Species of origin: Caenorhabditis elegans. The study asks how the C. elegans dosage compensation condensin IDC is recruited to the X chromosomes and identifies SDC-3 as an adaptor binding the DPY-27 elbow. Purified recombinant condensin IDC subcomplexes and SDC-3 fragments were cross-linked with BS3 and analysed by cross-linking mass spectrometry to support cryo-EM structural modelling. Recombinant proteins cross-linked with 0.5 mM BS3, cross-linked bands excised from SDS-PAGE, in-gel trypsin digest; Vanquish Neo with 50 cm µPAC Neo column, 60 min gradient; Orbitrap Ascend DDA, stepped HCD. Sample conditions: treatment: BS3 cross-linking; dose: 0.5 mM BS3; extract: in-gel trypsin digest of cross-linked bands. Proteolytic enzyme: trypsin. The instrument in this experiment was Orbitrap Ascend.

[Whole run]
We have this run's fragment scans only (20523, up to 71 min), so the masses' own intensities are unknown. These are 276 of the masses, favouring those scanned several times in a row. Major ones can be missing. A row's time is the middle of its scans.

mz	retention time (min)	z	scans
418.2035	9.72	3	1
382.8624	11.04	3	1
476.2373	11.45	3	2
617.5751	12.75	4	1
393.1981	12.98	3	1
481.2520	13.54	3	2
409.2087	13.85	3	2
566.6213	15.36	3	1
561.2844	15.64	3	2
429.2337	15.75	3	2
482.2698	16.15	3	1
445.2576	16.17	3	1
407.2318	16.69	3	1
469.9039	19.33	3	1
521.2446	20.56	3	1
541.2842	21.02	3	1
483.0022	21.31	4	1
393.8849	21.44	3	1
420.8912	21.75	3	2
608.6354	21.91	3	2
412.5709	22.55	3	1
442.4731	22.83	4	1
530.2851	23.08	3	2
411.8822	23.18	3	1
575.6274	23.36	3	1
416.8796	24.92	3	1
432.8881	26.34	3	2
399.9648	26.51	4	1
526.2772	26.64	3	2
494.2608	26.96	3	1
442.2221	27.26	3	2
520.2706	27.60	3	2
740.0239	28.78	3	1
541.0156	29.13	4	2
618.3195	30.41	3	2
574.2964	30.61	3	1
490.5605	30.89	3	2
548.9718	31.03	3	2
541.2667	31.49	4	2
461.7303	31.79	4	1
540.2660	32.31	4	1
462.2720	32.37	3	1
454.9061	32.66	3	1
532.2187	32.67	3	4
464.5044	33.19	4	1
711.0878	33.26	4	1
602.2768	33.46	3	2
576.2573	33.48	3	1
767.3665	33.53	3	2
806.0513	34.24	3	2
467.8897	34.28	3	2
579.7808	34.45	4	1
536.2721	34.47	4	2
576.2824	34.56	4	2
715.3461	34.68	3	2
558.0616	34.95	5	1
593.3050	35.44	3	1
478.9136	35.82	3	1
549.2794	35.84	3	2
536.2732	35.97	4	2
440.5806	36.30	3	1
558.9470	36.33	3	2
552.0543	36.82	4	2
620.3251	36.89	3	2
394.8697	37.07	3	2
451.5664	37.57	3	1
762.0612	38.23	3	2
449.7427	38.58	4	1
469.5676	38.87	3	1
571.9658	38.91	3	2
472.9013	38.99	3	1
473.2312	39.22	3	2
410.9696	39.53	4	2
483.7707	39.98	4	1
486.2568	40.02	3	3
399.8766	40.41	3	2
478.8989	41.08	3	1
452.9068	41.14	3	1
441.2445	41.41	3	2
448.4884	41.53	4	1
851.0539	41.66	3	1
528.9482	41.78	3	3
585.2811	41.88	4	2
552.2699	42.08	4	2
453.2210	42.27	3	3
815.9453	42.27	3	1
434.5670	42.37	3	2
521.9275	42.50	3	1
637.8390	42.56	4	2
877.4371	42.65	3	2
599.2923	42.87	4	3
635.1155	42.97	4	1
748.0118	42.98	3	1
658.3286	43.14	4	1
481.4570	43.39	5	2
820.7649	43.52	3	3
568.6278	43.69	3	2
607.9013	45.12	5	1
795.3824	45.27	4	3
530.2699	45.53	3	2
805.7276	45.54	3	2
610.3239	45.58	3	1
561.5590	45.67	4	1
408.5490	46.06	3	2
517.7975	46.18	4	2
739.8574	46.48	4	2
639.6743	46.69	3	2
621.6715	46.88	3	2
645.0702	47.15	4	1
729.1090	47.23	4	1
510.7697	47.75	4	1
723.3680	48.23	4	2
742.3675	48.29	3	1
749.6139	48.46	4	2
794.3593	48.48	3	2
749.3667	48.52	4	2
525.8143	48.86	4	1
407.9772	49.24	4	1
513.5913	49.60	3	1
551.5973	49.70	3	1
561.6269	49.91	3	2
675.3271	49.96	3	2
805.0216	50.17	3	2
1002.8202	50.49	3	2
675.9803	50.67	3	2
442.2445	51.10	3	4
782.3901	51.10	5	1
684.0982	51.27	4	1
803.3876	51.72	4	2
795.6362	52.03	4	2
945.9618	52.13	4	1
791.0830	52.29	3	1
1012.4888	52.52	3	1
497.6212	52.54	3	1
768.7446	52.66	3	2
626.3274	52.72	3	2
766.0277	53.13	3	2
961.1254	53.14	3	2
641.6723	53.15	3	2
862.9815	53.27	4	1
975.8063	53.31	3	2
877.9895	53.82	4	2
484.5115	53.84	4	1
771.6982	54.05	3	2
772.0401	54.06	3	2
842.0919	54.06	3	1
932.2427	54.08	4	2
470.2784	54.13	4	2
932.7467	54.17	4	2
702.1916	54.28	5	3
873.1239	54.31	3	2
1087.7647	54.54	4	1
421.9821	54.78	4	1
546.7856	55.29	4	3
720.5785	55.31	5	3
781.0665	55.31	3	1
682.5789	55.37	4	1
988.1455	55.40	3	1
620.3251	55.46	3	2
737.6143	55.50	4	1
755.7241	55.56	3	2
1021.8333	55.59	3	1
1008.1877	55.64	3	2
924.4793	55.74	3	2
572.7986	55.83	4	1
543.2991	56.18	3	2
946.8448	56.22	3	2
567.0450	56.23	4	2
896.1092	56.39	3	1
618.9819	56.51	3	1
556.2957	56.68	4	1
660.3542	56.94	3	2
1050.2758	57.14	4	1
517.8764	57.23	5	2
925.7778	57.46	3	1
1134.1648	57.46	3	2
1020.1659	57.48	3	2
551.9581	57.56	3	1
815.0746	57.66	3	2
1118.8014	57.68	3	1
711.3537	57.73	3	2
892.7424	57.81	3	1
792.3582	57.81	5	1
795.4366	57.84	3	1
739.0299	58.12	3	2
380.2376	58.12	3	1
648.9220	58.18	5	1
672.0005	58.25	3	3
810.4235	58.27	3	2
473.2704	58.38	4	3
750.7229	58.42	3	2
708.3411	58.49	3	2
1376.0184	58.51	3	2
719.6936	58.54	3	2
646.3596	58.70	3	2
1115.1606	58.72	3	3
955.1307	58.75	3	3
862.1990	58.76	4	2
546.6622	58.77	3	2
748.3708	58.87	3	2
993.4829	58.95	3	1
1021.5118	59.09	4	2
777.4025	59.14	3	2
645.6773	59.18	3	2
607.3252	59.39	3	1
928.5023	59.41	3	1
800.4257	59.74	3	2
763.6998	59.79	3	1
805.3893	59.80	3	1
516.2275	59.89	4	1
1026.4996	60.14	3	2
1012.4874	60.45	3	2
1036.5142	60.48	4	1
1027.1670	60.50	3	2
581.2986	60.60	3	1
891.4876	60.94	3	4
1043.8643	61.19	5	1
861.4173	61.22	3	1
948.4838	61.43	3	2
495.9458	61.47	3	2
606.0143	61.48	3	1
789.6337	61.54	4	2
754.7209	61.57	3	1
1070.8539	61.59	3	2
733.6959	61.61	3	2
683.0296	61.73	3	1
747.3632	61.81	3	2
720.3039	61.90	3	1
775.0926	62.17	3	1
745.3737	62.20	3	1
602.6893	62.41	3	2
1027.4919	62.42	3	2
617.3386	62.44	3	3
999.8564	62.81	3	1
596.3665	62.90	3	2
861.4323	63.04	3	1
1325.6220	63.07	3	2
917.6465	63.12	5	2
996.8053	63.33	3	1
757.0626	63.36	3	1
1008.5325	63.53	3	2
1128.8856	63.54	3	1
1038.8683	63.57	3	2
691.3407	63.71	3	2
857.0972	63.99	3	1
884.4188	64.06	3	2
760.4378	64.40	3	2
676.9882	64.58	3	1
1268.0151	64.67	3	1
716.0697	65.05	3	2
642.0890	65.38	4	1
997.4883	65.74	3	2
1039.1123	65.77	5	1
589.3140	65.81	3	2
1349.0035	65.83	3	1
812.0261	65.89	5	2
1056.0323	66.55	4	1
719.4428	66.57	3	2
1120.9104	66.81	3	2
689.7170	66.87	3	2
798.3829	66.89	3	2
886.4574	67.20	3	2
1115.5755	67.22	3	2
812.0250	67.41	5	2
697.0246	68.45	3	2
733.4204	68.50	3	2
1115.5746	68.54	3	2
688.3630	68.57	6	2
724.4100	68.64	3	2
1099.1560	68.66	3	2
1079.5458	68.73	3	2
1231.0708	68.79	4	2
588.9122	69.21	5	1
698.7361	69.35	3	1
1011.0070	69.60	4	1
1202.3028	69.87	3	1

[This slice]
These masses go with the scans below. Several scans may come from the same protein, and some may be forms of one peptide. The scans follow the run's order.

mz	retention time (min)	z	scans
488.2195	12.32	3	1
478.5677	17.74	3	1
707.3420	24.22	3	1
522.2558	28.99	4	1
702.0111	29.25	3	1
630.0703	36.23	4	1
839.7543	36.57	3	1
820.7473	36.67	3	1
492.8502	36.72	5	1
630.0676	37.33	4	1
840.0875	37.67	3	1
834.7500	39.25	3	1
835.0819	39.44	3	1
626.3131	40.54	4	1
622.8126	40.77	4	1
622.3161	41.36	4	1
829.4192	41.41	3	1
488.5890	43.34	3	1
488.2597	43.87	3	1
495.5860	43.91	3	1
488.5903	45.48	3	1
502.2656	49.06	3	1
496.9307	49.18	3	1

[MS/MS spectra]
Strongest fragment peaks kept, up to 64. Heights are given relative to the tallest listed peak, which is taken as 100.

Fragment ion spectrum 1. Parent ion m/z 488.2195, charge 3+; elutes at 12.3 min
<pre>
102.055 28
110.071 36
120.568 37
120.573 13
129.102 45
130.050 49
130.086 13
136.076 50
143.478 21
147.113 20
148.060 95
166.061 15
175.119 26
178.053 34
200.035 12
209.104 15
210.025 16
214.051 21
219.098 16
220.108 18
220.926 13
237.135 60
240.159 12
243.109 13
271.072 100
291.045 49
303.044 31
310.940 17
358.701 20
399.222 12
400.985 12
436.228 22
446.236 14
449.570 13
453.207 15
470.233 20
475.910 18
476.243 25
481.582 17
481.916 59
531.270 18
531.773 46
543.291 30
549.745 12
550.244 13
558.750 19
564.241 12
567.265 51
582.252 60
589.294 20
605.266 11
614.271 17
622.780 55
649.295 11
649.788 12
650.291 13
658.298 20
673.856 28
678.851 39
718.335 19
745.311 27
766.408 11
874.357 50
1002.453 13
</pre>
Peak identities:
y1: 148.060
b5: 582.252
b2: 237.135
b10 2+: 622.780
immonium Y: 136.076
b7: 874.357
y1-H2O: 130.050
immonium H: 110.071
immonium E: 102.055
b6: 745.311
y5: 589.294
b11 2+: 658.298
b9 2+: 558.750
y6: 718.335
b10-NH3 2+: 614.271
y2: 219.098
b4: 453.207
b11-NH3 2+ 13C: 650.291
b8: 1002.453
b9-H2O 2+ 13C: 550.244
b9-H2O 2+: 549.745
b5-H2O: 564.241
b11-NH3 2+: 649.788
b11-H2O 2+: 649.295
Top candidate: VHSEEYEKNQAE (prob. 99%)

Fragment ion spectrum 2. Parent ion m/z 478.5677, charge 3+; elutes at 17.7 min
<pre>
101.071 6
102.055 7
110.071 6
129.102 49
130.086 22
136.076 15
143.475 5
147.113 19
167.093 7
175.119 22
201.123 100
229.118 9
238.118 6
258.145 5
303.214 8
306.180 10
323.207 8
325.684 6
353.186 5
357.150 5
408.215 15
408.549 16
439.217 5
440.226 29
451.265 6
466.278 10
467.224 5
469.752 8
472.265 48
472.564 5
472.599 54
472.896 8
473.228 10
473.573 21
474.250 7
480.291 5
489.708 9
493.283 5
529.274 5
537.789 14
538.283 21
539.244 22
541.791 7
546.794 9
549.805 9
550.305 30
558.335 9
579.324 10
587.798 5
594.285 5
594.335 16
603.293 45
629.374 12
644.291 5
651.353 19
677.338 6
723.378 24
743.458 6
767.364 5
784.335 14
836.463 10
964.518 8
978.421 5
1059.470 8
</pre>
Peak identities:
a2: 201.123
y1-H2O: 129.102
y9 2+: 603.293
y10 3+: 440.226
y8 2+: 539.244
y1-NH3: 130.086
y1: 147.113
immonium Y: 136.076
y6: 784.335
precursor-NH3 3+ 13C: 473.228
y7 2+: 489.708
b2: 229.118
y8-H2O: 1059.470
precursor-NH3 3+: 472.896
immonium E: 102.055
immonium H: 110.071
b5 2+: 325.684
y2-H2O: 258.145
y3: 439.217
precursor-H2O 3+: 472.564
y7: 978.421
y9-H2O 2+: 594.285
b10 2+: 644.291
Top candidate: DLKVH[Carbamidomethyl]SEEYEK (prob. 90%)

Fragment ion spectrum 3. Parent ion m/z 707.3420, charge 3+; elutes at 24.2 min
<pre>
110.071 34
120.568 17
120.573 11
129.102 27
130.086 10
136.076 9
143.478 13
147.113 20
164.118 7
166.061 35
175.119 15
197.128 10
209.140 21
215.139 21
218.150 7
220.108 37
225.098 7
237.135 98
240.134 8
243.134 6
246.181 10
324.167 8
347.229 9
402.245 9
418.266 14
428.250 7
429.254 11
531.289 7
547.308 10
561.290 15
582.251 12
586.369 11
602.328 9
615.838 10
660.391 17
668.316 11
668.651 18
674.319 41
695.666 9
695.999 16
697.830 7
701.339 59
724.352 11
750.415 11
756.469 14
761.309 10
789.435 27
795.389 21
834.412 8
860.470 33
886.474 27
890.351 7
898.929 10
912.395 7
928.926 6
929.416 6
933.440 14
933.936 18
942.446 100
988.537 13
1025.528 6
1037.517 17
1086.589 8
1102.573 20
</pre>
Peak identities: no ion series assigned
Top candidate: no peptide assigned

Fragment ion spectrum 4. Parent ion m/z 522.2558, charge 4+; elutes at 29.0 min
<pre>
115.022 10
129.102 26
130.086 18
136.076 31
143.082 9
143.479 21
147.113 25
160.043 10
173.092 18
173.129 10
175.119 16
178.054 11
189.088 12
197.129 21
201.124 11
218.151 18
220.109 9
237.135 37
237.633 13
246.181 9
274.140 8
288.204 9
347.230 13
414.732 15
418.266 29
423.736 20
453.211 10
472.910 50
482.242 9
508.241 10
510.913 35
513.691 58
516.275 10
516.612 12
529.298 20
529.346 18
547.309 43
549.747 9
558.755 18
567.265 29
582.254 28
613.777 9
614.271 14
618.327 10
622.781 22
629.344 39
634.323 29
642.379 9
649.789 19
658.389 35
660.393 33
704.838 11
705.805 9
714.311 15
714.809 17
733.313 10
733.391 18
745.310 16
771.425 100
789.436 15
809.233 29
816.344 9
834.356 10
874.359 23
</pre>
Peak identities:
y7-H2O: 771.425
y5: 547.309
b2: 237.135
y6: 660.393
immonium Y: 136.076
y4: 418.266
b5: 582.254
y1-H2O: 129.102
y1: 147.113
y5-H2O: 529.298
y1-NH3: 130.086
b6: 745.310
y7: 789.436
y3: 347.230
y4-NH3 2+: 201.124
b4: 453.211
y2: 246.181
b10 2+: 613.777
b9 2+: 549.747
y6-H2O: 642.379
Top candidate: VHSEEYE[Dehydrated]KNQAEIEATVK (prob. 35%); or VHSEEYEKNQAE[Dehydrated]IEATVK (prob. 30%)

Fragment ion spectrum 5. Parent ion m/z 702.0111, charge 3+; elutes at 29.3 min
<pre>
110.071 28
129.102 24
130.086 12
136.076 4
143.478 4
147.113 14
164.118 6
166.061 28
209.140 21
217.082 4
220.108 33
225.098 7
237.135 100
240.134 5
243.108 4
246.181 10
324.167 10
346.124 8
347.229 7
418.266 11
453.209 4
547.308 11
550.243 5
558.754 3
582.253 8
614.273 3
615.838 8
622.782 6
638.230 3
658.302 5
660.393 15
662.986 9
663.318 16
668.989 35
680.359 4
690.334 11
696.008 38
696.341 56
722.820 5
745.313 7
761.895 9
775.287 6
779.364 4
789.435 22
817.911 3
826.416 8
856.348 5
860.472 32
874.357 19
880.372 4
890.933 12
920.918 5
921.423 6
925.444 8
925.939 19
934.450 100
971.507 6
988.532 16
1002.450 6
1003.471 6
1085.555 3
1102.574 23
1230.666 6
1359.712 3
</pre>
Against scan 1, the neutral mass is about 641.37 Da heavier. The peaks in common include that scan's b4, b5, b6, b7, b8, b9 2+, b10 2+ and b11 2+. Shifted by that mass: scan 1's y1 to 789.435 (y7 here), y2 to 860.472 (y8 here), y5 to 1230.666 (y11 here), y6 to 1359.712 (y12 here).
Peak identities:
y16 2+: 934.450
b2: 237.135
precursor-NH3 3+: 696.341
precursor-H2O 3+: 696.008
y17 3+: 668.989
y8: 860.472
immonium H: 110.071
y1-H2O: 129.102
y10: 1102.574
y7: 789.435
a2: 209.140
b7: 874.357
y16-NH3 2+: 925.939
y9: 988.532
y6: 660.393
y1: 147.113
y1-NH3: 130.086
y15 2+: 890.933
y4: 418.266
y5: 547.308
y2: 246.181
b3: 324.167
y13 2+: 761.895
b5: 582.253
y11 2+: 615.838
y14 2+: 826.416
internal SEE: 346.124
y16-H2O 2+: 925.444
b6: 745.313
y3: 347.229
internal HS: 225.098
y9-NH3: 971.507
b10 2+: 622.782
b16-H2O 2+ 13C: 921.423
y11: 1230.666
b8: 1002.450
b11 2+: 658.302
b9-NH3 2+: 550.243
b12 2+: 722.820
b16-H2O 2+: 920.918
b7-H2O: 856.348
b4: 453.209
internal SE: 217.082
internal NQ: 243.108
immonium Y: 136.076
y12 2+: 680.359
b13 2+: 779.364
y10-NH3: 1085.555
b10-NH3 2+: 614.273
b9 2+: 558.754
y12: 1359.712
Top candidate: VHSEEYEKNQAEIEATVK (prob. 99%)

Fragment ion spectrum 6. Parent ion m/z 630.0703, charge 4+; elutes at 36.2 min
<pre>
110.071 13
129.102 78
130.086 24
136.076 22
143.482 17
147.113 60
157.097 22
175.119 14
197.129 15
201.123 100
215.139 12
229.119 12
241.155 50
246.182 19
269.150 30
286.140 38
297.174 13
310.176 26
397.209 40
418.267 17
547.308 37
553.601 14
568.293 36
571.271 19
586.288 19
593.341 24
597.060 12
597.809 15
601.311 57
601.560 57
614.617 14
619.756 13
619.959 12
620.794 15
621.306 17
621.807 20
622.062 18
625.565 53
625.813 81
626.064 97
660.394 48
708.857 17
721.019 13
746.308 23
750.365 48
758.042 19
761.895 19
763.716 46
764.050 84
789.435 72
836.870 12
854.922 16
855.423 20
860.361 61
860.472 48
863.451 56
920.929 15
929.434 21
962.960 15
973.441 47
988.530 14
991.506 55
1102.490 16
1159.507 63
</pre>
Peak identities:
a2: 201.123
precursor-NH3 4+ 13C: 626.064
y19 3+ 13C: 764.050
precursor-NH3 4+: 625.813
y1-H2O: 129.102
y7: 789.435
y1: 147.113
y20 4+: 601.311
y20 4+ 13C: 601.560
precursor-H2O 4+: 625.565
y6: 660.394
y8: 860.472
y19 3+: 763.716
y5: 547.308
y1-NH3: 130.086
b5: 593.341
immonium Y: 136.076
b15 2+: 929.434
y14 2+ 13C: 855.423
y13 2+: 761.895
y2: 246.182
y4: 418.267
y14 2+: 854.922
y16 2+: 962.960
b15-NH3 2+: 920.929
y9: 988.530
immonium H: 110.071
b5 2+: 297.174
y18 3+: 721.019
b15 3+: 619.959
b2: 229.119
Top candidate: DLKVHSEE[Carbamidomethyl]YEKNQAEIEATVK (prob. 35%); or DLKVHSEEYEK[Carbamidomethyl]NQAEIEATVK (prob. 20%); or DLKVHSEEYE[Carbamidomethyl]KNQAEIEATVK (prob. 10%); or DLKVHSE[Carbamidomethyl]EYEKNQAEIEATVK (prob. 5%)

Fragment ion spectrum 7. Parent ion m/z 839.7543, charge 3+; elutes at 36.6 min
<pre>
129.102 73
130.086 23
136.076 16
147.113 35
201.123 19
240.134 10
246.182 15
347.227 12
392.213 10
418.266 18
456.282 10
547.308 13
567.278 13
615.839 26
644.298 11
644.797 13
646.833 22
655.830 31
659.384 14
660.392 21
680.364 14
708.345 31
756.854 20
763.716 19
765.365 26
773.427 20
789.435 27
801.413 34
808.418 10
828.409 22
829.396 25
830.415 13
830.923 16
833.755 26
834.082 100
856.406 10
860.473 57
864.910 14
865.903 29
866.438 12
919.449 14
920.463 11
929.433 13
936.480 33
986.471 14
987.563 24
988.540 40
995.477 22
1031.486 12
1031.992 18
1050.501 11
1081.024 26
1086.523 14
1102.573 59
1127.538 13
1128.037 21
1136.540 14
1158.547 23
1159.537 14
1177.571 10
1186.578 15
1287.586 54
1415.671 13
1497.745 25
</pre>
Peak identities:
precursor-NH3 3+: 834.082
y1-H2O: 129.102
y10: 1102.573
y8: 860.473
b10: 1287.586
y9: 988.540
y1: 147.113
y20 3+: 801.413
b11 2+: 708.345
y7: 789.435
b12 2+: 765.365
y18 2+: 1081.024
y11 2+: 615.839
precursor-H2O 3+: 833.755
b13 2+: 829.396
y1-NH3: 130.086
b9: 1158.547
b8: 995.477
y6: 660.392
b19-NH3 2+: 1128.037
b12-NH3 2+: 756.854
y19 3+: 763.716
a2: 201.123
y17 2+ 13C: 1031.992
y4: 418.266
immonium Y: 136.076
y2: 246.182
y12 2+: 680.364
b19 2+: 1136.540
b14 2+: 864.910
b19-H2O 2+: 1127.538
b11: 1415.671
y5: 547.308
b10 2+ 13C: 644.797
b15 2+: 929.433
y3: 347.227
y17 2+: 1031.486
b7: 866.438
b17 2+: 1050.501
b10 2+: 644.298
b4: 456.282
b20-NH3 2+: 1177.571
b14-NH3 2+: 856.406
Top candidate: DLKVH[Carbamidomethyl]SEEYEKNQAEIEATVK (prob. 40%); or DLKVHSE[Carbamidomethyl]EYEKNQAEIEATVK (prob. 35%)

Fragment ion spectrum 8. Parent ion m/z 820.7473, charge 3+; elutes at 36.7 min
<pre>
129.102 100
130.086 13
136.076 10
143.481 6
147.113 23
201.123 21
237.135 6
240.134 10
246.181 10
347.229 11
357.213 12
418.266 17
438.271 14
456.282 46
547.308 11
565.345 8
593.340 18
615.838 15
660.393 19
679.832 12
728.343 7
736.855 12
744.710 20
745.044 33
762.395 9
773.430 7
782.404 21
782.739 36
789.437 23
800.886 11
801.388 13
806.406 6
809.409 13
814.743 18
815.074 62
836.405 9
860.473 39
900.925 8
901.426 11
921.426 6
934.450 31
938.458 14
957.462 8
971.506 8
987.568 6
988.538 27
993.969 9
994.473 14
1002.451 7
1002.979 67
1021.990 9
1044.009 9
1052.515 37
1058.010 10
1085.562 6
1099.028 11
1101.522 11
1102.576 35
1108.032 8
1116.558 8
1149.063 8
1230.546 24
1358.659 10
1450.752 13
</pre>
Compared with scan 5, the neutral mass is about 356.21 Da heavier. The peaks in common include scan 5's y5, y6, y7, y8, y9, y10, y11 2+ and y16 2+. Shifted by that mass: that scan's b2 to 593.340 (b5 here), b4 to 809.409 (b7 here), b5 to 938.458 (b8 here), b6 to 1101.522 (b9 here), b8 to 1358.659 (b11 here).
Peak identities:
y1-H2O: 129.102
y17 2+: 1002.979
precursor-NH3 3+: 815.074
b4: 456.282
y8: 860.473
y18 2+: 1052.515
y20 3+ 13C: 782.739
y10: 1102.576
y19 3+ 13C: 745.044
y16 2+: 934.450
y9: 988.538
y1: 147.113
y7: 789.437
a2: 201.123
y20 3+: 782.404
y19 3+: 744.710
y6: 660.393
precursor-H2O 3+: 814.743
b5: 593.340
y4: 418.266
y11 2+: 615.838
b4-H2O: 438.271
b8: 938.458
y17-NH3 2+: 994.473
b7: 809.409
b13 2+ 13C: 801.388
y1-NH3: 130.086
b3: 357.213
b12 2+: 736.855
b11 2+: 679.832
y5: 547.308
b9: 1101.522
y3: 347.229
b15 2+ 13C: 901.426
b19-H2O 2+: 1099.028
b13 2+: 800.886
b11: 1358.659
y2: 246.181
immonium Y: 136.076
y18-NH3 2+: 1044.009
b14 2+: 836.405
b17 2+: 1021.990
y17-H2O 2+: 993.969
b15 2+: 900.925
y19 2+: 1116.558
b19 2+: 1108.032
y9-NH3: 971.506
b16 2+: 957.462
a5: 565.345
b12-NH3 2+: 728.343
internal VH: 237.135
b8-NH3: 921.426
Top candidate: DLKVHSEEYEKNQAEIEATVK (prob. 99%)

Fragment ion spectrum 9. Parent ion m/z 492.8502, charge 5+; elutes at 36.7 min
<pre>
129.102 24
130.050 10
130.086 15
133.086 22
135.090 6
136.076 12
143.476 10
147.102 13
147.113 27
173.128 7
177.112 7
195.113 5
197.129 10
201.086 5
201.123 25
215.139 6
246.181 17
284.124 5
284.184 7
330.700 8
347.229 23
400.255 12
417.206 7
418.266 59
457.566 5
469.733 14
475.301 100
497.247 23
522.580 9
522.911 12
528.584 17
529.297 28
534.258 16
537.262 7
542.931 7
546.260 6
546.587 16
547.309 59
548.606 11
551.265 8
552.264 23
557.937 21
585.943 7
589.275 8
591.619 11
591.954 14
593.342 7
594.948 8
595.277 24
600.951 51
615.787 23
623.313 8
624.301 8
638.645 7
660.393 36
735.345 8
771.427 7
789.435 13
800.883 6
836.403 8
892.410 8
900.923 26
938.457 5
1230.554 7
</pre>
Same neutral mass as scan 8, at another charge and at about the same time. Shared peaks include that scan's b15 2+, y1, y2, y3, y4, y5, y6 and y7.
Peak identities:
y4: 418.266
y5: 547.309
b15 3+: 600.951
y6: 660.393
y5-H2O: 529.297
y1: 147.113
b15 2+: 900.923
a2: 201.123
y1-H2O: 129.102
b10 2+: 615.787
y3: 347.229
b14 3+: 557.937
y2: 246.181
b13 3+: 534.258
y1-NH3: 130.086
b8 2+: 469.733
y7: 789.435
immonium Y: 136.076
y4-H2O: 400.255
b9 2+: 551.265
y6 2+: 330.700
b14 2+: 836.403
b15-NH3 2+: 892.410
b10: 1230.554
b16 3+: 638.645
y7-H2O: 771.427
b5: 593.342
b13 2+: 800.883
b8: 938.457
internal AE: 201.086
Top candidate: DLKVHSEEYEKNQAEIEATVK (prob. 99%)

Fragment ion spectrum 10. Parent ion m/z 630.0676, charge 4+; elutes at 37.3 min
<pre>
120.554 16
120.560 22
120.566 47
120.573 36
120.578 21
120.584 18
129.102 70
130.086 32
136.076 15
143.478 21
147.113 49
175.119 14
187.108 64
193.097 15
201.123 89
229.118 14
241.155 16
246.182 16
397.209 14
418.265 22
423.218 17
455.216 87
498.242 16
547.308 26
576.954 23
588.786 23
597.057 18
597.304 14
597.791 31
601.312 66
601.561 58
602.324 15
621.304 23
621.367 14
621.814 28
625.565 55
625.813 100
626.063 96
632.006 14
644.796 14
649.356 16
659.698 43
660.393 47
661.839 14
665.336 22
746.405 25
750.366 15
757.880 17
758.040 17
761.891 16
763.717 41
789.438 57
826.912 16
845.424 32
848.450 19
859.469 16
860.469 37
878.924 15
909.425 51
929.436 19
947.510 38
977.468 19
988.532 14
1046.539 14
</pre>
Peak identities:
precursor-NH3 4+: 625.813
precursor-NH3 4+ 13C: 626.063
a2: 201.123
y1-H2O: 129.102
y20 4+: 601.312
y20 4+ 13C: 601.561
y7: 789.438
precursor-H2O 4+: 625.565
y1: 147.113
y6: 660.393
y19 3+: 763.717
y8: 860.469
y1-NH3: 130.086
y5: 547.308
y4: 418.265
b15 2+: 929.436
b8-H2O: 977.468
b8 2+: 498.242
y13 2+: 761.891
y2: 246.182
immonium Y: 136.076
b3-NH3: 397.209
y9: 988.532
b2: 229.118
Top candidate: DLK[Carbamidomethyl]VHSEEYEKNQAEIEATVK (prob. 30%); or DLKVH[Carbamidomethyl]SEEYEKNQAEIEATVK (prob. 20%); or DLKVHSEE[Carbamidomethyl]YEKNQAEIEATVK (prob. 10%); or DLKVHSE[Carbamidomethyl]EYEKNQAEIEATVK (prob. 10%)

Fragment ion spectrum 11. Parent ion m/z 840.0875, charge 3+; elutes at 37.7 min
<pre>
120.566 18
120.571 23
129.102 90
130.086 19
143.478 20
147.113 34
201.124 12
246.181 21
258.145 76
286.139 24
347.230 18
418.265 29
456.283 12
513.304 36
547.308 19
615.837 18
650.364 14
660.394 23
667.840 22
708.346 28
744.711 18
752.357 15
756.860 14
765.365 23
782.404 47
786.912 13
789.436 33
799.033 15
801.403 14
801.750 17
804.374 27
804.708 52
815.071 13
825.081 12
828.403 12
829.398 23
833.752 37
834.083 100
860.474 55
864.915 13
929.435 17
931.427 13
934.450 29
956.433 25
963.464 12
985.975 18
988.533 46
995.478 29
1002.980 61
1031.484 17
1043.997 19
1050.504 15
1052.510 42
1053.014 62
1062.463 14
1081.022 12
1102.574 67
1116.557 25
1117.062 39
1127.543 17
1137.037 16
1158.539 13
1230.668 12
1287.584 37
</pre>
Peak identities:
precursor-H2O 3+: 834.083
y1-H2O: 129.102
y10: 1102.574
y18 2+ 13C: 1053.014
y17 2+: 1002.980
y8: 860.474
y9: 988.533
y18 2+: 1052.510
y1: 147.113
y7: 789.436
y16 2+: 934.450
y4: 418.265
y6: 660.394
y2: 246.181
y5: 547.308
y18-NH3 2+: 1043.997
y1-NH3: 130.086
y3: 347.230
y11 2+: 615.837
b19 2+: 1137.037
b12-H2O 2+: 756.860
a2: 201.124
y11: 1230.668
Top candidate: DLK[Carboxymethyl]VHSEEYEKNQAEIEATVK (prob. 35%)

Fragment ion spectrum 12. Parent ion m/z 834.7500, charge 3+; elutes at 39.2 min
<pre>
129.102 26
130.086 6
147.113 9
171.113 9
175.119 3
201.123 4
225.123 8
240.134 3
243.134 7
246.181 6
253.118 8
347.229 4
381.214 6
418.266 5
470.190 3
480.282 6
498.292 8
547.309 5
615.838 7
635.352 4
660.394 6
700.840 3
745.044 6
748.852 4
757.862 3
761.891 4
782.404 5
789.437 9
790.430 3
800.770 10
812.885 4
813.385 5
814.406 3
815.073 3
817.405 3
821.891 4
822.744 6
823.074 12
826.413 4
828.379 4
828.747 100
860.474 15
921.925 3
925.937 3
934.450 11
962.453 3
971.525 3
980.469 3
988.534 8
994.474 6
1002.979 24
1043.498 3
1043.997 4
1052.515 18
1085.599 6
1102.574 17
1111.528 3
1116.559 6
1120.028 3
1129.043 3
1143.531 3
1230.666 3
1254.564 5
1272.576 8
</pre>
Relative to scan 8, this peptide measures about 42.01 Da heavier. The peaks in common include that scan's y9, y10, y11 2+, y16 2+, y17 2+, y18 2+, y19 2+ and y20 3+. Shifted by that mass, divided by the ion's charge: scan 8's b4 to 498.292, b5 to 635.352, b8 to 980.469, b9 to 1143.531, b11 2+ to 700.840.
Peak identities:
precursor-H2O 3+: 828.747
y1-H2O: 129.102
y17 2+: 1002.979
y18 2+: 1052.515
y10: 1102.574
y8: 860.474
y16 2+: 934.450
y7: 789.437
y1: 147.113
b10: 1272.576
y9: 988.534
b4: 498.292
b2-H2O: 253.118
a2: 243.134
y11 2+: 615.838
b4-H2O: 480.282
y17-NH3 2+: 994.474
y19 2+: 1116.559
b3-H2O: 381.214
y6: 660.394
y1-NH3: 130.086
y2: 246.181
y4: 418.266
y20 3+: 782.404
b10-H2O: 1254.564
y5: 547.309
b13-H2O 2+ 13C: 813.385
b12-H2O 2+: 748.852
y18-NH3 2+: 1043.997
y3: 347.229
b13 2+: 821.891
b5: 635.352
b13-H2O 2+: 812.885
y13 2+: 761.891
y4-NH3 2+: 201.123
y14 2+: 826.413
b8: 980.469
b15 2+: 921.925
y14-H2O 2+: 817.405
b19 2+: 1129.043
y11: 1230.666
b19-H2O 2+: 1120.028
b8-H2O: 962.453
y16-NH3 2+: 925.937
b11 2+: 700.840
b9: 1143.531
b12 2+: 757.862
Top candidate: [Acetyl]-DLKVHSEEYEKNQAEIEATVK (prob. 70%)

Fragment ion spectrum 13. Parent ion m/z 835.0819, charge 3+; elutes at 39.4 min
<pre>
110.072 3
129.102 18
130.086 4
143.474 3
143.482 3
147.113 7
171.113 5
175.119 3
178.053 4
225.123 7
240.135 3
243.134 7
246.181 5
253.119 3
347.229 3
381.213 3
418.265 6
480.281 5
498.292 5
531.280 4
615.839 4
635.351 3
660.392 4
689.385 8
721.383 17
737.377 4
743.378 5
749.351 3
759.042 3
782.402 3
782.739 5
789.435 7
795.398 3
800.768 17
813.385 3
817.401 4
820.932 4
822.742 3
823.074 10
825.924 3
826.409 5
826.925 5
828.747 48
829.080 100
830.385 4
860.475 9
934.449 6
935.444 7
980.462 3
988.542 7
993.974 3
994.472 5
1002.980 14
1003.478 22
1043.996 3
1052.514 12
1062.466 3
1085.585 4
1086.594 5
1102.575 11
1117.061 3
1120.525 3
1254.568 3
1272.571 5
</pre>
Against scan 8, the neutral mass is about 43.00 Da heavier. The peaks in common include that scan's y6, y7, y8, y10, y11 2+, y16 2+, y17 2+ and y18 2+. Shifted by that mass, divided by the ion's charge: scan 8's y19 3+ to 759.042.
Peak identities:
precursor-H2O 3+: 829.080
y17 2+ 13C: 1003.478
y1-H2O: 129.102
y17 2+: 1002.980
y18 2+: 1052.514
y10: 1102.575
y8: 860.475
internal EI-H2O: 225.123
y1: 147.113
y7: 789.435
internal EI: 243.134
y4: 418.265
y16 2+: 934.449
y14 2+: 826.409
y17-NH3 2+: 994.472
y2: 246.181
y6: 660.392
y1-NH3: 130.086
y11 2+: 615.839
y14-H2O 2+: 817.401
b19-H2O 2+: 1120.525
y18-NH3 2+: 1043.996
y3: 347.229
y19 3+: 759.042
b13-H2O 2+: 813.385
y17-H2O 2+: 993.974
immonium H: 110.072
b12-H2O 2+: 749.351
Top candidate: DLK[Carbamyl]VHSEEYEKNQAEIEATVK (prob. 60%); or [Carbamyl]-DLKVHSEEYEKNQAEIEATVK (prob. 25%)

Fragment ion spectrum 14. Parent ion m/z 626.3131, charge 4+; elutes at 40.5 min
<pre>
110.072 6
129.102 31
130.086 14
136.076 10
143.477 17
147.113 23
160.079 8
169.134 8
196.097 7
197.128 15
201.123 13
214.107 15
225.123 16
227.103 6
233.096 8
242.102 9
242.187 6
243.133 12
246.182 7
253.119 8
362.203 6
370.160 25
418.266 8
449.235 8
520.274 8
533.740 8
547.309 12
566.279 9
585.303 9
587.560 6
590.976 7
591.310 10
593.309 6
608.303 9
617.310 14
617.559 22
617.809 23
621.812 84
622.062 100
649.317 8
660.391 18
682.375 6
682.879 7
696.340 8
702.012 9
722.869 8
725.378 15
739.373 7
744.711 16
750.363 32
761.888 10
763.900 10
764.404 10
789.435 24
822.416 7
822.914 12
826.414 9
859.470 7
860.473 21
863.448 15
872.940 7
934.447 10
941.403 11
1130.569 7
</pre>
Relative to scan 8, this peptide measures about 42.00 Da heavier. Recurring here: that scan's y2, y4, y5, y6, y7, y8, y16 2+ and y19 3+.
Peak identities:
precursor-NH3 4+: 622.062
precursor-H2O 4+: 621.812
y1-H2O: 129.102
y7: 789.435
y1: 147.113
y8: 860.473
y6: 660.391
y19 3+: 744.711
y1-NH3: 130.086
y4-NH3 2+: 201.123
y5: 547.309
a2: 243.133
y13 2+: 761.888
immonium Y: 136.076
y16 2+: 934.447
y18 3+: 702.012
y14 2+: 826.414
y4: 418.266
b2-H2O: 253.119
y2: 246.182
immonium H: 110.072
internal LK: 242.187
Top candidate: [Acetyl]-DLKVHSEEYEKNQAEIEATVK (prob. 80%); or DLK[Acetyl]VHSEEYEKNQAEIEATVK (prob. 5%)

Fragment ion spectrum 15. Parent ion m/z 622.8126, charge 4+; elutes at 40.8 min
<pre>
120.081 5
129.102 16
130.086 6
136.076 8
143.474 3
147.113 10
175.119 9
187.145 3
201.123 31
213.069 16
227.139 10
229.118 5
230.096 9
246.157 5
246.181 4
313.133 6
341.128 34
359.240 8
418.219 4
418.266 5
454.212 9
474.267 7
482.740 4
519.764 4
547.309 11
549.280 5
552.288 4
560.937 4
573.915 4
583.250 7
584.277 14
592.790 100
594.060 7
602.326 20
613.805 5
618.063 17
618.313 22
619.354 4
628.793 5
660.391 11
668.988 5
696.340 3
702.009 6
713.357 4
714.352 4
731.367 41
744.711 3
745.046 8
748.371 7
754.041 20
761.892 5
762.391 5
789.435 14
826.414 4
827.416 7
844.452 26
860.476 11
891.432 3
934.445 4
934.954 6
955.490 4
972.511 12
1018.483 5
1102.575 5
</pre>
Against scan 8, the neutral mass is about 28.00 Da heavier. Recurring here: that scan's y2, y4, y5, y6, y7, y8, y10 and y16 2+. Moved by the same mass, divided by the ion's charge: scan 8's y19 3+ to 754.041.
Peak identities:
a2: 201.123
precursor-H2O 4+: 618.313
y19 3+: 754.041
y1-H2O: 129.102
y7: 789.435
y6: 660.391
y8: 860.476
y5: 547.309
y1: 147.113
immonium Y: 136.076
y1-NH3: 130.086
y18 3+: 702.009
y16 2+ 13C: 934.954
y10: 1102.575
y13 2+ 13C: 762.391
y13 2+: 761.892
y17 3+: 668.988
b2: 229.118
y4: 418.266
y14 2+: 826.414
y16 2+: 934.445
y2: 246.181
Top candidate: DLK[Formyl]VHSEEYEKNQAEIEATVK (prob. 80%)

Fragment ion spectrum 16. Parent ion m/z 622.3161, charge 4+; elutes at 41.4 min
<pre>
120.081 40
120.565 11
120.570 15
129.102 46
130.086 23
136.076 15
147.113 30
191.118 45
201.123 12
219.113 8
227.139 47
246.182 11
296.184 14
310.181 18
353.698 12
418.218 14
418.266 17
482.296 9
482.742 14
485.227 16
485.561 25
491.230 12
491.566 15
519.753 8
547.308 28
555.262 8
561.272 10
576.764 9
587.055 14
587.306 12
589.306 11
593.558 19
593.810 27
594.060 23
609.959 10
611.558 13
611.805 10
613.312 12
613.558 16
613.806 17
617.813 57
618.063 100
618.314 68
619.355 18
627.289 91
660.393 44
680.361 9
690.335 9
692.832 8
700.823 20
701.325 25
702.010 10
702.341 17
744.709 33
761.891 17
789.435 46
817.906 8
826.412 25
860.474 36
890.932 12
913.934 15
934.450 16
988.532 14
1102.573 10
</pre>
Relative to scan 8, this peptide measures about 26.02 Da heavier. Recurring here: that scan's y5, y6, y7, y8, y9, y10, y16 2+ and y19 3+. Moved by the same mass, divided by the ion's charge: scan 8's b4 to 482.296, b5 to 619.355, b15 2+ to 913.934.
Peak identities:
precursor-NH3 4+: 618.063
precursor-NH3 4+ 13C: 618.314
precursor-H2O 4+: 617.813
a2: 227.139
y7: 789.435
y1-H2O: 129.102
y6: 660.393
y8: 860.474
y19 3+: 744.709
y1: 147.113
y5: 547.308
y14 2+: 826.412
y1-NH3: 130.086
b5 2+: 310.181
b5: 619.355
y18 3+ 13C: 702.341
y4: 418.266
y13 2+: 761.891
y16 2+: 934.450
immonium Y: 136.076
b15 2+: 913.934
y20 4+: 587.055
y9: 988.532
b8 2+: 482.742
b7 2+: 418.218
y4-NH3 2+: 201.123
y20 4+ 13C: 587.306
b6 2+: 353.698
y15 2+: 890.932
y2: 246.182
y18 3+: 702.010
y10: 1102.573
b4: 482.296
y12 2+: 680.361
b17 3+: 690.335
y14-NH3 2+: 817.906
b9-H2O 2+: 555.262
Top candidate: [Delta:H(2)C(2)]-DLKVHSEEYEKNQAEIEATVK (prob. 75%)

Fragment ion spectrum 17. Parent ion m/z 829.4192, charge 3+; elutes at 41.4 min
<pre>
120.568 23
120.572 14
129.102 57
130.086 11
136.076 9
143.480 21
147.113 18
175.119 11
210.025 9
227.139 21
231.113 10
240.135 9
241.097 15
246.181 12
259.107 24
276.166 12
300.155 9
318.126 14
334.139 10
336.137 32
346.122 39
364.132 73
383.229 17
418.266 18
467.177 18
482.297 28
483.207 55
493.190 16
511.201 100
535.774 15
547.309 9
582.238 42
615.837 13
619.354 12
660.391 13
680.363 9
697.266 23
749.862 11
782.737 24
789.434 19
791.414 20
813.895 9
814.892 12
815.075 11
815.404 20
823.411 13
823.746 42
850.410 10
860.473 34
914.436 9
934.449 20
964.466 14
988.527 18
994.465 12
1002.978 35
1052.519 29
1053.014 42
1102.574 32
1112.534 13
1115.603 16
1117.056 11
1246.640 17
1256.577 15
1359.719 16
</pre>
Relative to scan 8, the neutral mass is about 26.02 Da heavier. The peaks in common include scan 8's y7, y8, y9, y10, y11 2+, y16 2+, y17 2+ and y18 2+. Shifted by that mass, divided by the ion's charge: scan 8's b3 to 383.229, b4 to 482.297, b5 to 619.354, b8 to 964.466, b12 2+ to 749.862.
Peak identities:
y1-H2O: 129.102
precursor-NH3 3+: 823.746
y18 2+ 13C: 1053.014
internal SEE: 346.122
y17 2+: 1002.978
y8: 860.473
y10: 1102.574
y18 2+: 1052.519
b4: 482.297
a2: 227.139
y16 2+: 934.449
y7: 789.434
y1: 147.113
y4: 418.266
y9: 988.527
b3: 383.229
y12: 1359.719
b10: 1256.577
b8: 964.466
y6: 660.391
precursor-H2O 3+: 823.411
y11 2+: 615.837
y2: 246.181
b5: 619.354
y17-NH3 2+: 994.465
y1-NH3: 130.086
b12 2+: 749.862
b13 2+: 813.895
immonium Y: 136.076
y5: 547.309
y12 2+: 680.363
Top candidate: [Delta:H(2)C(2)]-DLKVHSEEYEKNQAEIEATVK (prob. 80%)

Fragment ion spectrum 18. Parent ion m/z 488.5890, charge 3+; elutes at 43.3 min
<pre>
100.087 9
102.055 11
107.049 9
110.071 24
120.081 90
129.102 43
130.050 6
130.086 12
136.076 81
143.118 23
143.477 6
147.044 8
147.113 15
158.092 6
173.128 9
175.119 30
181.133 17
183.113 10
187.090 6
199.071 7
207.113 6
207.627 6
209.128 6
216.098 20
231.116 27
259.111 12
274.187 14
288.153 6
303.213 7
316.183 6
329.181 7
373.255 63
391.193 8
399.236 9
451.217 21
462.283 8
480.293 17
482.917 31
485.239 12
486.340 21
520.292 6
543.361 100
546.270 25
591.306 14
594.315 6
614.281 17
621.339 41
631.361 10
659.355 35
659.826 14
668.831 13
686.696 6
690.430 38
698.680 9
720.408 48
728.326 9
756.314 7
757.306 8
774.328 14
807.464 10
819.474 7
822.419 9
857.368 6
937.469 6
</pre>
Peak identities:
y5: 543.361
immonium F: 120.081
y3: 373.255
y6: 690.430
precursor-NH3 3+: 482.917
y1: 175.119
y4: 486.340
b2: 216.098
b7: 774.328
y2: 274.187
immonium E: 102.055
b7-NH3: 757.306
b7-H2O: 756.314
b2-NH3: 199.071
y7: 819.474
b3: 329.181
y1-NH3: 158.092
Top candidate: TNIN[Deamidated]NSEFGIVVR (prob. 50%); or TNINN[Deamidated]SEFGIVVR (prob. 45%)

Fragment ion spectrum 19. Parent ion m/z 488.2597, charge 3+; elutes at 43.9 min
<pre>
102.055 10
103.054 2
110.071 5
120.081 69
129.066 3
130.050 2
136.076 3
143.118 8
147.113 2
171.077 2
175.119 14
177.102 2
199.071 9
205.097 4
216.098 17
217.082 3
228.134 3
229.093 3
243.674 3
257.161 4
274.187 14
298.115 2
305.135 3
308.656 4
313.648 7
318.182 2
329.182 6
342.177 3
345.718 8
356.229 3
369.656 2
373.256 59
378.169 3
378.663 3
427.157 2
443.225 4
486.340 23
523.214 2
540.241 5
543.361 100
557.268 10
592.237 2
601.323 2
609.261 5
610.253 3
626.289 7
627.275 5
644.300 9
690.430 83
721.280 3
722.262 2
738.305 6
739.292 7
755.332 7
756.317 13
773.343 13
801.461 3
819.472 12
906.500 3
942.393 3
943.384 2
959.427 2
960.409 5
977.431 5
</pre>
Peak identities:
y5: 543.361
y6: 690.430
immonium F: 120.081
y3: 373.256
y4: 486.340
b2: 216.098
y2: 274.187
y1: 175.119
b7: 773.343
b7-NH3: 756.317
y7: 819.472
b5: 557.268
immonium E: 102.055
b6: 644.300
b2-NH3: 199.071
y6 2+: 345.718
b7-H2O: 755.332
b6-H2O: 626.289
b3: 329.182
b5-NH3: 540.241
b6-NH3: 627.275
b9-NH3: 960.409
b9: 977.431
b4: 443.225
y2-NH3: 257.161
internal FG: 205.097
internal NI: 228.134
internal NN: 229.093
internal SE: 217.082
y7-H2O: 801.461
y4 2+: 243.674
y3-NH3: 356.229
internal NIN: 342.177
y8: 906.500
internal FGI: 318.182
internal FG-CO: 177.102
b9-H2O: 959.427
Top candidate: TNINNSEFGIVVR (prob. 99%)

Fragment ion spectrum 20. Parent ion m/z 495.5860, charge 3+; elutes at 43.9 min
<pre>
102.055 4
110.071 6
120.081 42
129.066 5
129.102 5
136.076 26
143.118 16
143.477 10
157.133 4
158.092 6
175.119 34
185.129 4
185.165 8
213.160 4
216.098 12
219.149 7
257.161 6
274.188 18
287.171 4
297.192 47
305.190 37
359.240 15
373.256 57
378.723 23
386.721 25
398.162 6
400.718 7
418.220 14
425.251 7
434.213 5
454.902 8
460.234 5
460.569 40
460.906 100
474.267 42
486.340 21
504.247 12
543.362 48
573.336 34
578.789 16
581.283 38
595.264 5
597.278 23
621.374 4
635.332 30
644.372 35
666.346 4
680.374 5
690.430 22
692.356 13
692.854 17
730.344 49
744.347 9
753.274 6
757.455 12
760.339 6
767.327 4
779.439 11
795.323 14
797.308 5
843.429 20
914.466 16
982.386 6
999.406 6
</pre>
Against scan 19, this peptide measures about 21.98 Da heavier. The peaks in common include that scan's b2, y1, y2, y3, y4, y5 and y6. Shifted by that mass: that scan's b7 to 795.323, b9 to 999.406.
Peak identities:
y3: 373.256
y5: 543.362
immonium F: 120.081
y1: 175.119
y11 2+: 635.332
y6: 690.430
y4: 486.340
y2: 274.188
y12 2+ 13C: 692.854
y10 2+: 578.789
b7: 795.323
y12 2+: 692.356
b2: 216.098
b9: 999.406
b9-NH3: 982.386
y1-NH3: 158.092
y2-NH3: 257.161
a7: 767.327
Top candidate: TNINNSEFGIVVR plus a sodium ion in place of a proton (+21.982 Da), site not determined (prob. 90%)

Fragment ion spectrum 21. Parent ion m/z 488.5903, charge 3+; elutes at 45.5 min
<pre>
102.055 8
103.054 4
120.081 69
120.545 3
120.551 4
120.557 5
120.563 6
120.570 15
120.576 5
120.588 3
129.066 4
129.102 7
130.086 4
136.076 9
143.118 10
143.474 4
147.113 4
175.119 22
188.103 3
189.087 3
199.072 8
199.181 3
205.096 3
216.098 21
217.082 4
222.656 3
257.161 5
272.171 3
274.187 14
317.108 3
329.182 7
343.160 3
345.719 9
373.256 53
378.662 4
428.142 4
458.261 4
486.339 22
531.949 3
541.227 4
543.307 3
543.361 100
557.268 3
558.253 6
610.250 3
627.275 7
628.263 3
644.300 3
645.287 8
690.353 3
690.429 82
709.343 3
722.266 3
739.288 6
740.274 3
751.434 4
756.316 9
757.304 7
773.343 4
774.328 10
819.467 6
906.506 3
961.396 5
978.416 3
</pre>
Relative to scan 19, this peptide measures about 0.99 Da heavier. Shared peaks include scan 19's y2, y3, y4, y5, y6, y6 2+, y7 and y8. Shifted by that mass: that scan's b5 to 558.253, b6 to 645.287, b7 to 774.328, b9 to 978.416.
Peak identities:
y5: 543.361
y6: 690.429
immonium F: 120.081
y3: 373.256
y1: 175.119
y4: 486.339
b2: 216.098
y2: 274.187
b7: 774.328
b7-H2O: 756.316
y6 2+: 345.719
immonium E: 102.055
b2-NH3: 199.072
b6: 645.287
b7-NH3: 757.304
b3: 329.182
b6-H2O: 627.275
b5: 558.253
y7: 819.467
y2-NH3: 257.161
b9-NH3: 961.396
b5-NH3: 541.227
internal SE: 217.082
internal NIN[Deamidated]: 343.160
y8: 906.506
internal N[Deamidated]NS: 317.108
internal SE-CO: 189.087
b9: 978.416
a2: 188.103
b6-NH3: 628.263
internal FG: 205.096
Top candidate: TNIN[Deamidated]NSEFGIVVR (prob. 60%); or TNINN[Deamidated]SEFGIVVR (prob. 40%)

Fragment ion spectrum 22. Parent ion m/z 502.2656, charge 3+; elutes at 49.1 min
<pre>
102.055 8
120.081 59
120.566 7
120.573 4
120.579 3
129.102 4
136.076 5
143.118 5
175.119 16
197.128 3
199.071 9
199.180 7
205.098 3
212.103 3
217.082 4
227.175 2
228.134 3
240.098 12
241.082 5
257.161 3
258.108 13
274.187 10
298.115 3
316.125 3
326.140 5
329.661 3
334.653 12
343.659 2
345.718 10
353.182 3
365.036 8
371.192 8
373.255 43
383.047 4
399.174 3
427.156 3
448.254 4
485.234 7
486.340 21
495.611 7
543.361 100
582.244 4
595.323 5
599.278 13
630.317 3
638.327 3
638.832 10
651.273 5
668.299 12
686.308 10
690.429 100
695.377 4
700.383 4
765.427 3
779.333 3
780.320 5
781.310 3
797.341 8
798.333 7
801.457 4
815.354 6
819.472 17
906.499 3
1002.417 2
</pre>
Compared with scan 19, the neutral mass is about 42.02 Da heavier. The peaks in common include scan 19's y2, y3, y4, y5, y6, y6 2+, y7 and y8. Shifted by that mass: scan 19's b2 to 258.108, b3 to 371.192, b4 to 485.234, b5 to 599.278, b6 to 686.308.
Peak identities:
y6: 690.429
y5: 543.361
immonium F: 120.081
y3: 373.255
y4: 486.340
y7: 819.472
y1: 175.119
b2: 258.108
b5: 599.278
b2-H2O: 240.098
b6-H2O: 668.299
y2: 274.187
b6: 686.308
y6 2+: 345.718
internal SE-H2O: 199.071
b7-H2O: 797.341
b3: 371.192
immonium E: 102.055
b7-NH3: 798.333
b4: 485.234
b7: 815.354
b2-NH3: 241.082
y7-H2O: 801.457
internal SE: 217.082
internal FG: 205.098
internal NNS-H2O: 298.115
b3-H2O: 353.182
internal NI: 228.134
y8: 906.499
y2-NH3: 257.161
internal NNS: 316.125
b9-NH3: 1002.417
Top candidate: [Acetyl]-TNINNSEFGIVVR (prob. 90%)

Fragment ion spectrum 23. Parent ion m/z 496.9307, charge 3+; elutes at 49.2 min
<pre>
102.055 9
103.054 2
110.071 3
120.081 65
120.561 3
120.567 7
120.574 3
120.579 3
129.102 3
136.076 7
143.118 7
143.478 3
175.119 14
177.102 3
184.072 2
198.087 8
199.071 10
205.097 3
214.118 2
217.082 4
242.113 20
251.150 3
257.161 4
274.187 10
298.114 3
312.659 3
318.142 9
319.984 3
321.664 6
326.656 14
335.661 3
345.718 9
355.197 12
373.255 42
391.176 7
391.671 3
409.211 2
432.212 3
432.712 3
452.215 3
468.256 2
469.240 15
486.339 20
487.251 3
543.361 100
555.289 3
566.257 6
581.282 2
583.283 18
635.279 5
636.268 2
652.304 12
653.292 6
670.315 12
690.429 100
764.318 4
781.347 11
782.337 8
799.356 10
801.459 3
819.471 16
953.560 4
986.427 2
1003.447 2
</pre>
Compared with scan 19, the neutral mass is about 26.01 Da heavier. Recurring here: scan 19's y1, y2, y3, y4, y5, y6, y6 2+ and y7. Moved by the same mass: that scan's b2 to 242.113, b3 to 355.197, b4 to 469.240, b5 to 583.283, b6 to 670.315.
Peak identities:
y5: 543.361
y6: 690.429
immonium F: 120.081
y3: 373.255
b2: 242.113
y4: 486.339
b5: 583.283
y7: 819.471
b4: 469.240
y1: 175.119
b6: 670.315
b6-H2O: 652.304
b3: 355.197
b7-H2O: 781.347
internal SE-H2O: 199.071
y2: 274.187
b7: 799.356
y6 2+: 345.718
immonium E: 102.055
b7-NH3: 782.337
b5-NH3: 566.257
b6-NH3: 653.292
y2-NH3: 257.161
internal SE: 217.082
y7-H2O: 801.459
b4-NH3: 452.215
internal FG: 205.097
a5: 555.289
internal FG-CO: 177.102
b9: 1003.447
a2: 214.118
b9-NH3: 986.427
Top candidate: [Delta:H(2)C(2)]-TNINNSEFGIVVR (prob. 85%)

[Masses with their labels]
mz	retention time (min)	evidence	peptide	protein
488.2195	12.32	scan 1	VHSEEYEKNQAE	mix-1
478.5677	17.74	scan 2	DLKVH[Carbamidomethyl]SEEYEK	mix-1
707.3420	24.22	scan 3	no label	-
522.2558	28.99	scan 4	VHSEEYE[Dehydrated]KNQAEIEATVK (only a guess)	mix-1, if the peptide is right
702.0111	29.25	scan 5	VHSEEYEKNQAEIEATVK	mix-1
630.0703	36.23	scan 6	DLKVHSEE[Carbamidomethyl]YEKNQAEIEATVK (only a guess)	mix-1, if the peptide is right
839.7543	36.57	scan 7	DLKVH[Carbamidomethyl]SEEYEKNQAEIEATVK (only a guess)	mix-1, if the peptide is right
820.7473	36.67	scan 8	DLKVHSEEYEKNQAEIEATVK	mix-1
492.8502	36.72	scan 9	DLKVHSEEYEKNQAEIEATVK	mix-1
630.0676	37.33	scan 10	DLK[Carbamidomethyl]VHSEEYEKNQAEIEATVK (only a guess)	mix-1, if the peptide is right
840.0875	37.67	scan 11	DLK[Carboxymethyl]VHSEEYEKNQAEIEATVK (only a guess)	mix-1, if the peptide is right
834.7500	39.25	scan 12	[Acetyl]-DLKVHSEEYEKNQAEIEATVK (uncertain)	mix-1, if the peptide is right
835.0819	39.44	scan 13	DLK[Carbamyl]VHSEEYEKNQAEIEATVK (site uncertain)	mix-1
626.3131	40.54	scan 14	[Acetyl]-DLKVHSEEYEKNQAEIEATVK (site uncertain)	mix-1
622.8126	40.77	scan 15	DLK[Formyl]VHSEEYEKNQAEIEATVK (uncertain)	mix-1, if the peptide is right
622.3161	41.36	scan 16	[Delta:H(2)C(2)]-DLKVHSEEYEKNQAEIEATVK (uncertain)	mix-1, if the peptide is right
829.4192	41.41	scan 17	[Delta:H(2)C(2)]-DLKVHSEEYEKNQAEIEATVK (uncertain)	mix-1, if the peptide is right
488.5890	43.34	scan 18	TNIN[Deamidated]NSEFGIVVR (site uncertain)	mix-1
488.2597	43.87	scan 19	TNINNSEFGIVVR	mix-1
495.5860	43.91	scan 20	TNINNSEFGIVVR, carrying a sodium ion in place of a proton (+21.982 Da) at an undetermined site	mix-1
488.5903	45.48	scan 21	TNIN[Deamidated]NSEFGIVVR (site uncertain)	mix-1
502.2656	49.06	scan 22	[Acetyl]-TNINNSEFGIVVR	mix-1
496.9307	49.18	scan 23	[Delta:H(2)C(2)]-TNINNSEFGIVVR	mix-1

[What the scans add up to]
- Scans 1, 2, 5, 8, 9, 13, 14, 18, 19, 20, 21, 22 and 23: 5 peptides of Mitotic chromosome and X-chromosome-associated protein mix-1 (mix-1, Q09591). These scans cover residues 746-779 of its 1244 residues. Scans 4, 6, 7, 10, 11, 12, 15, 16 and 17 may belong here too.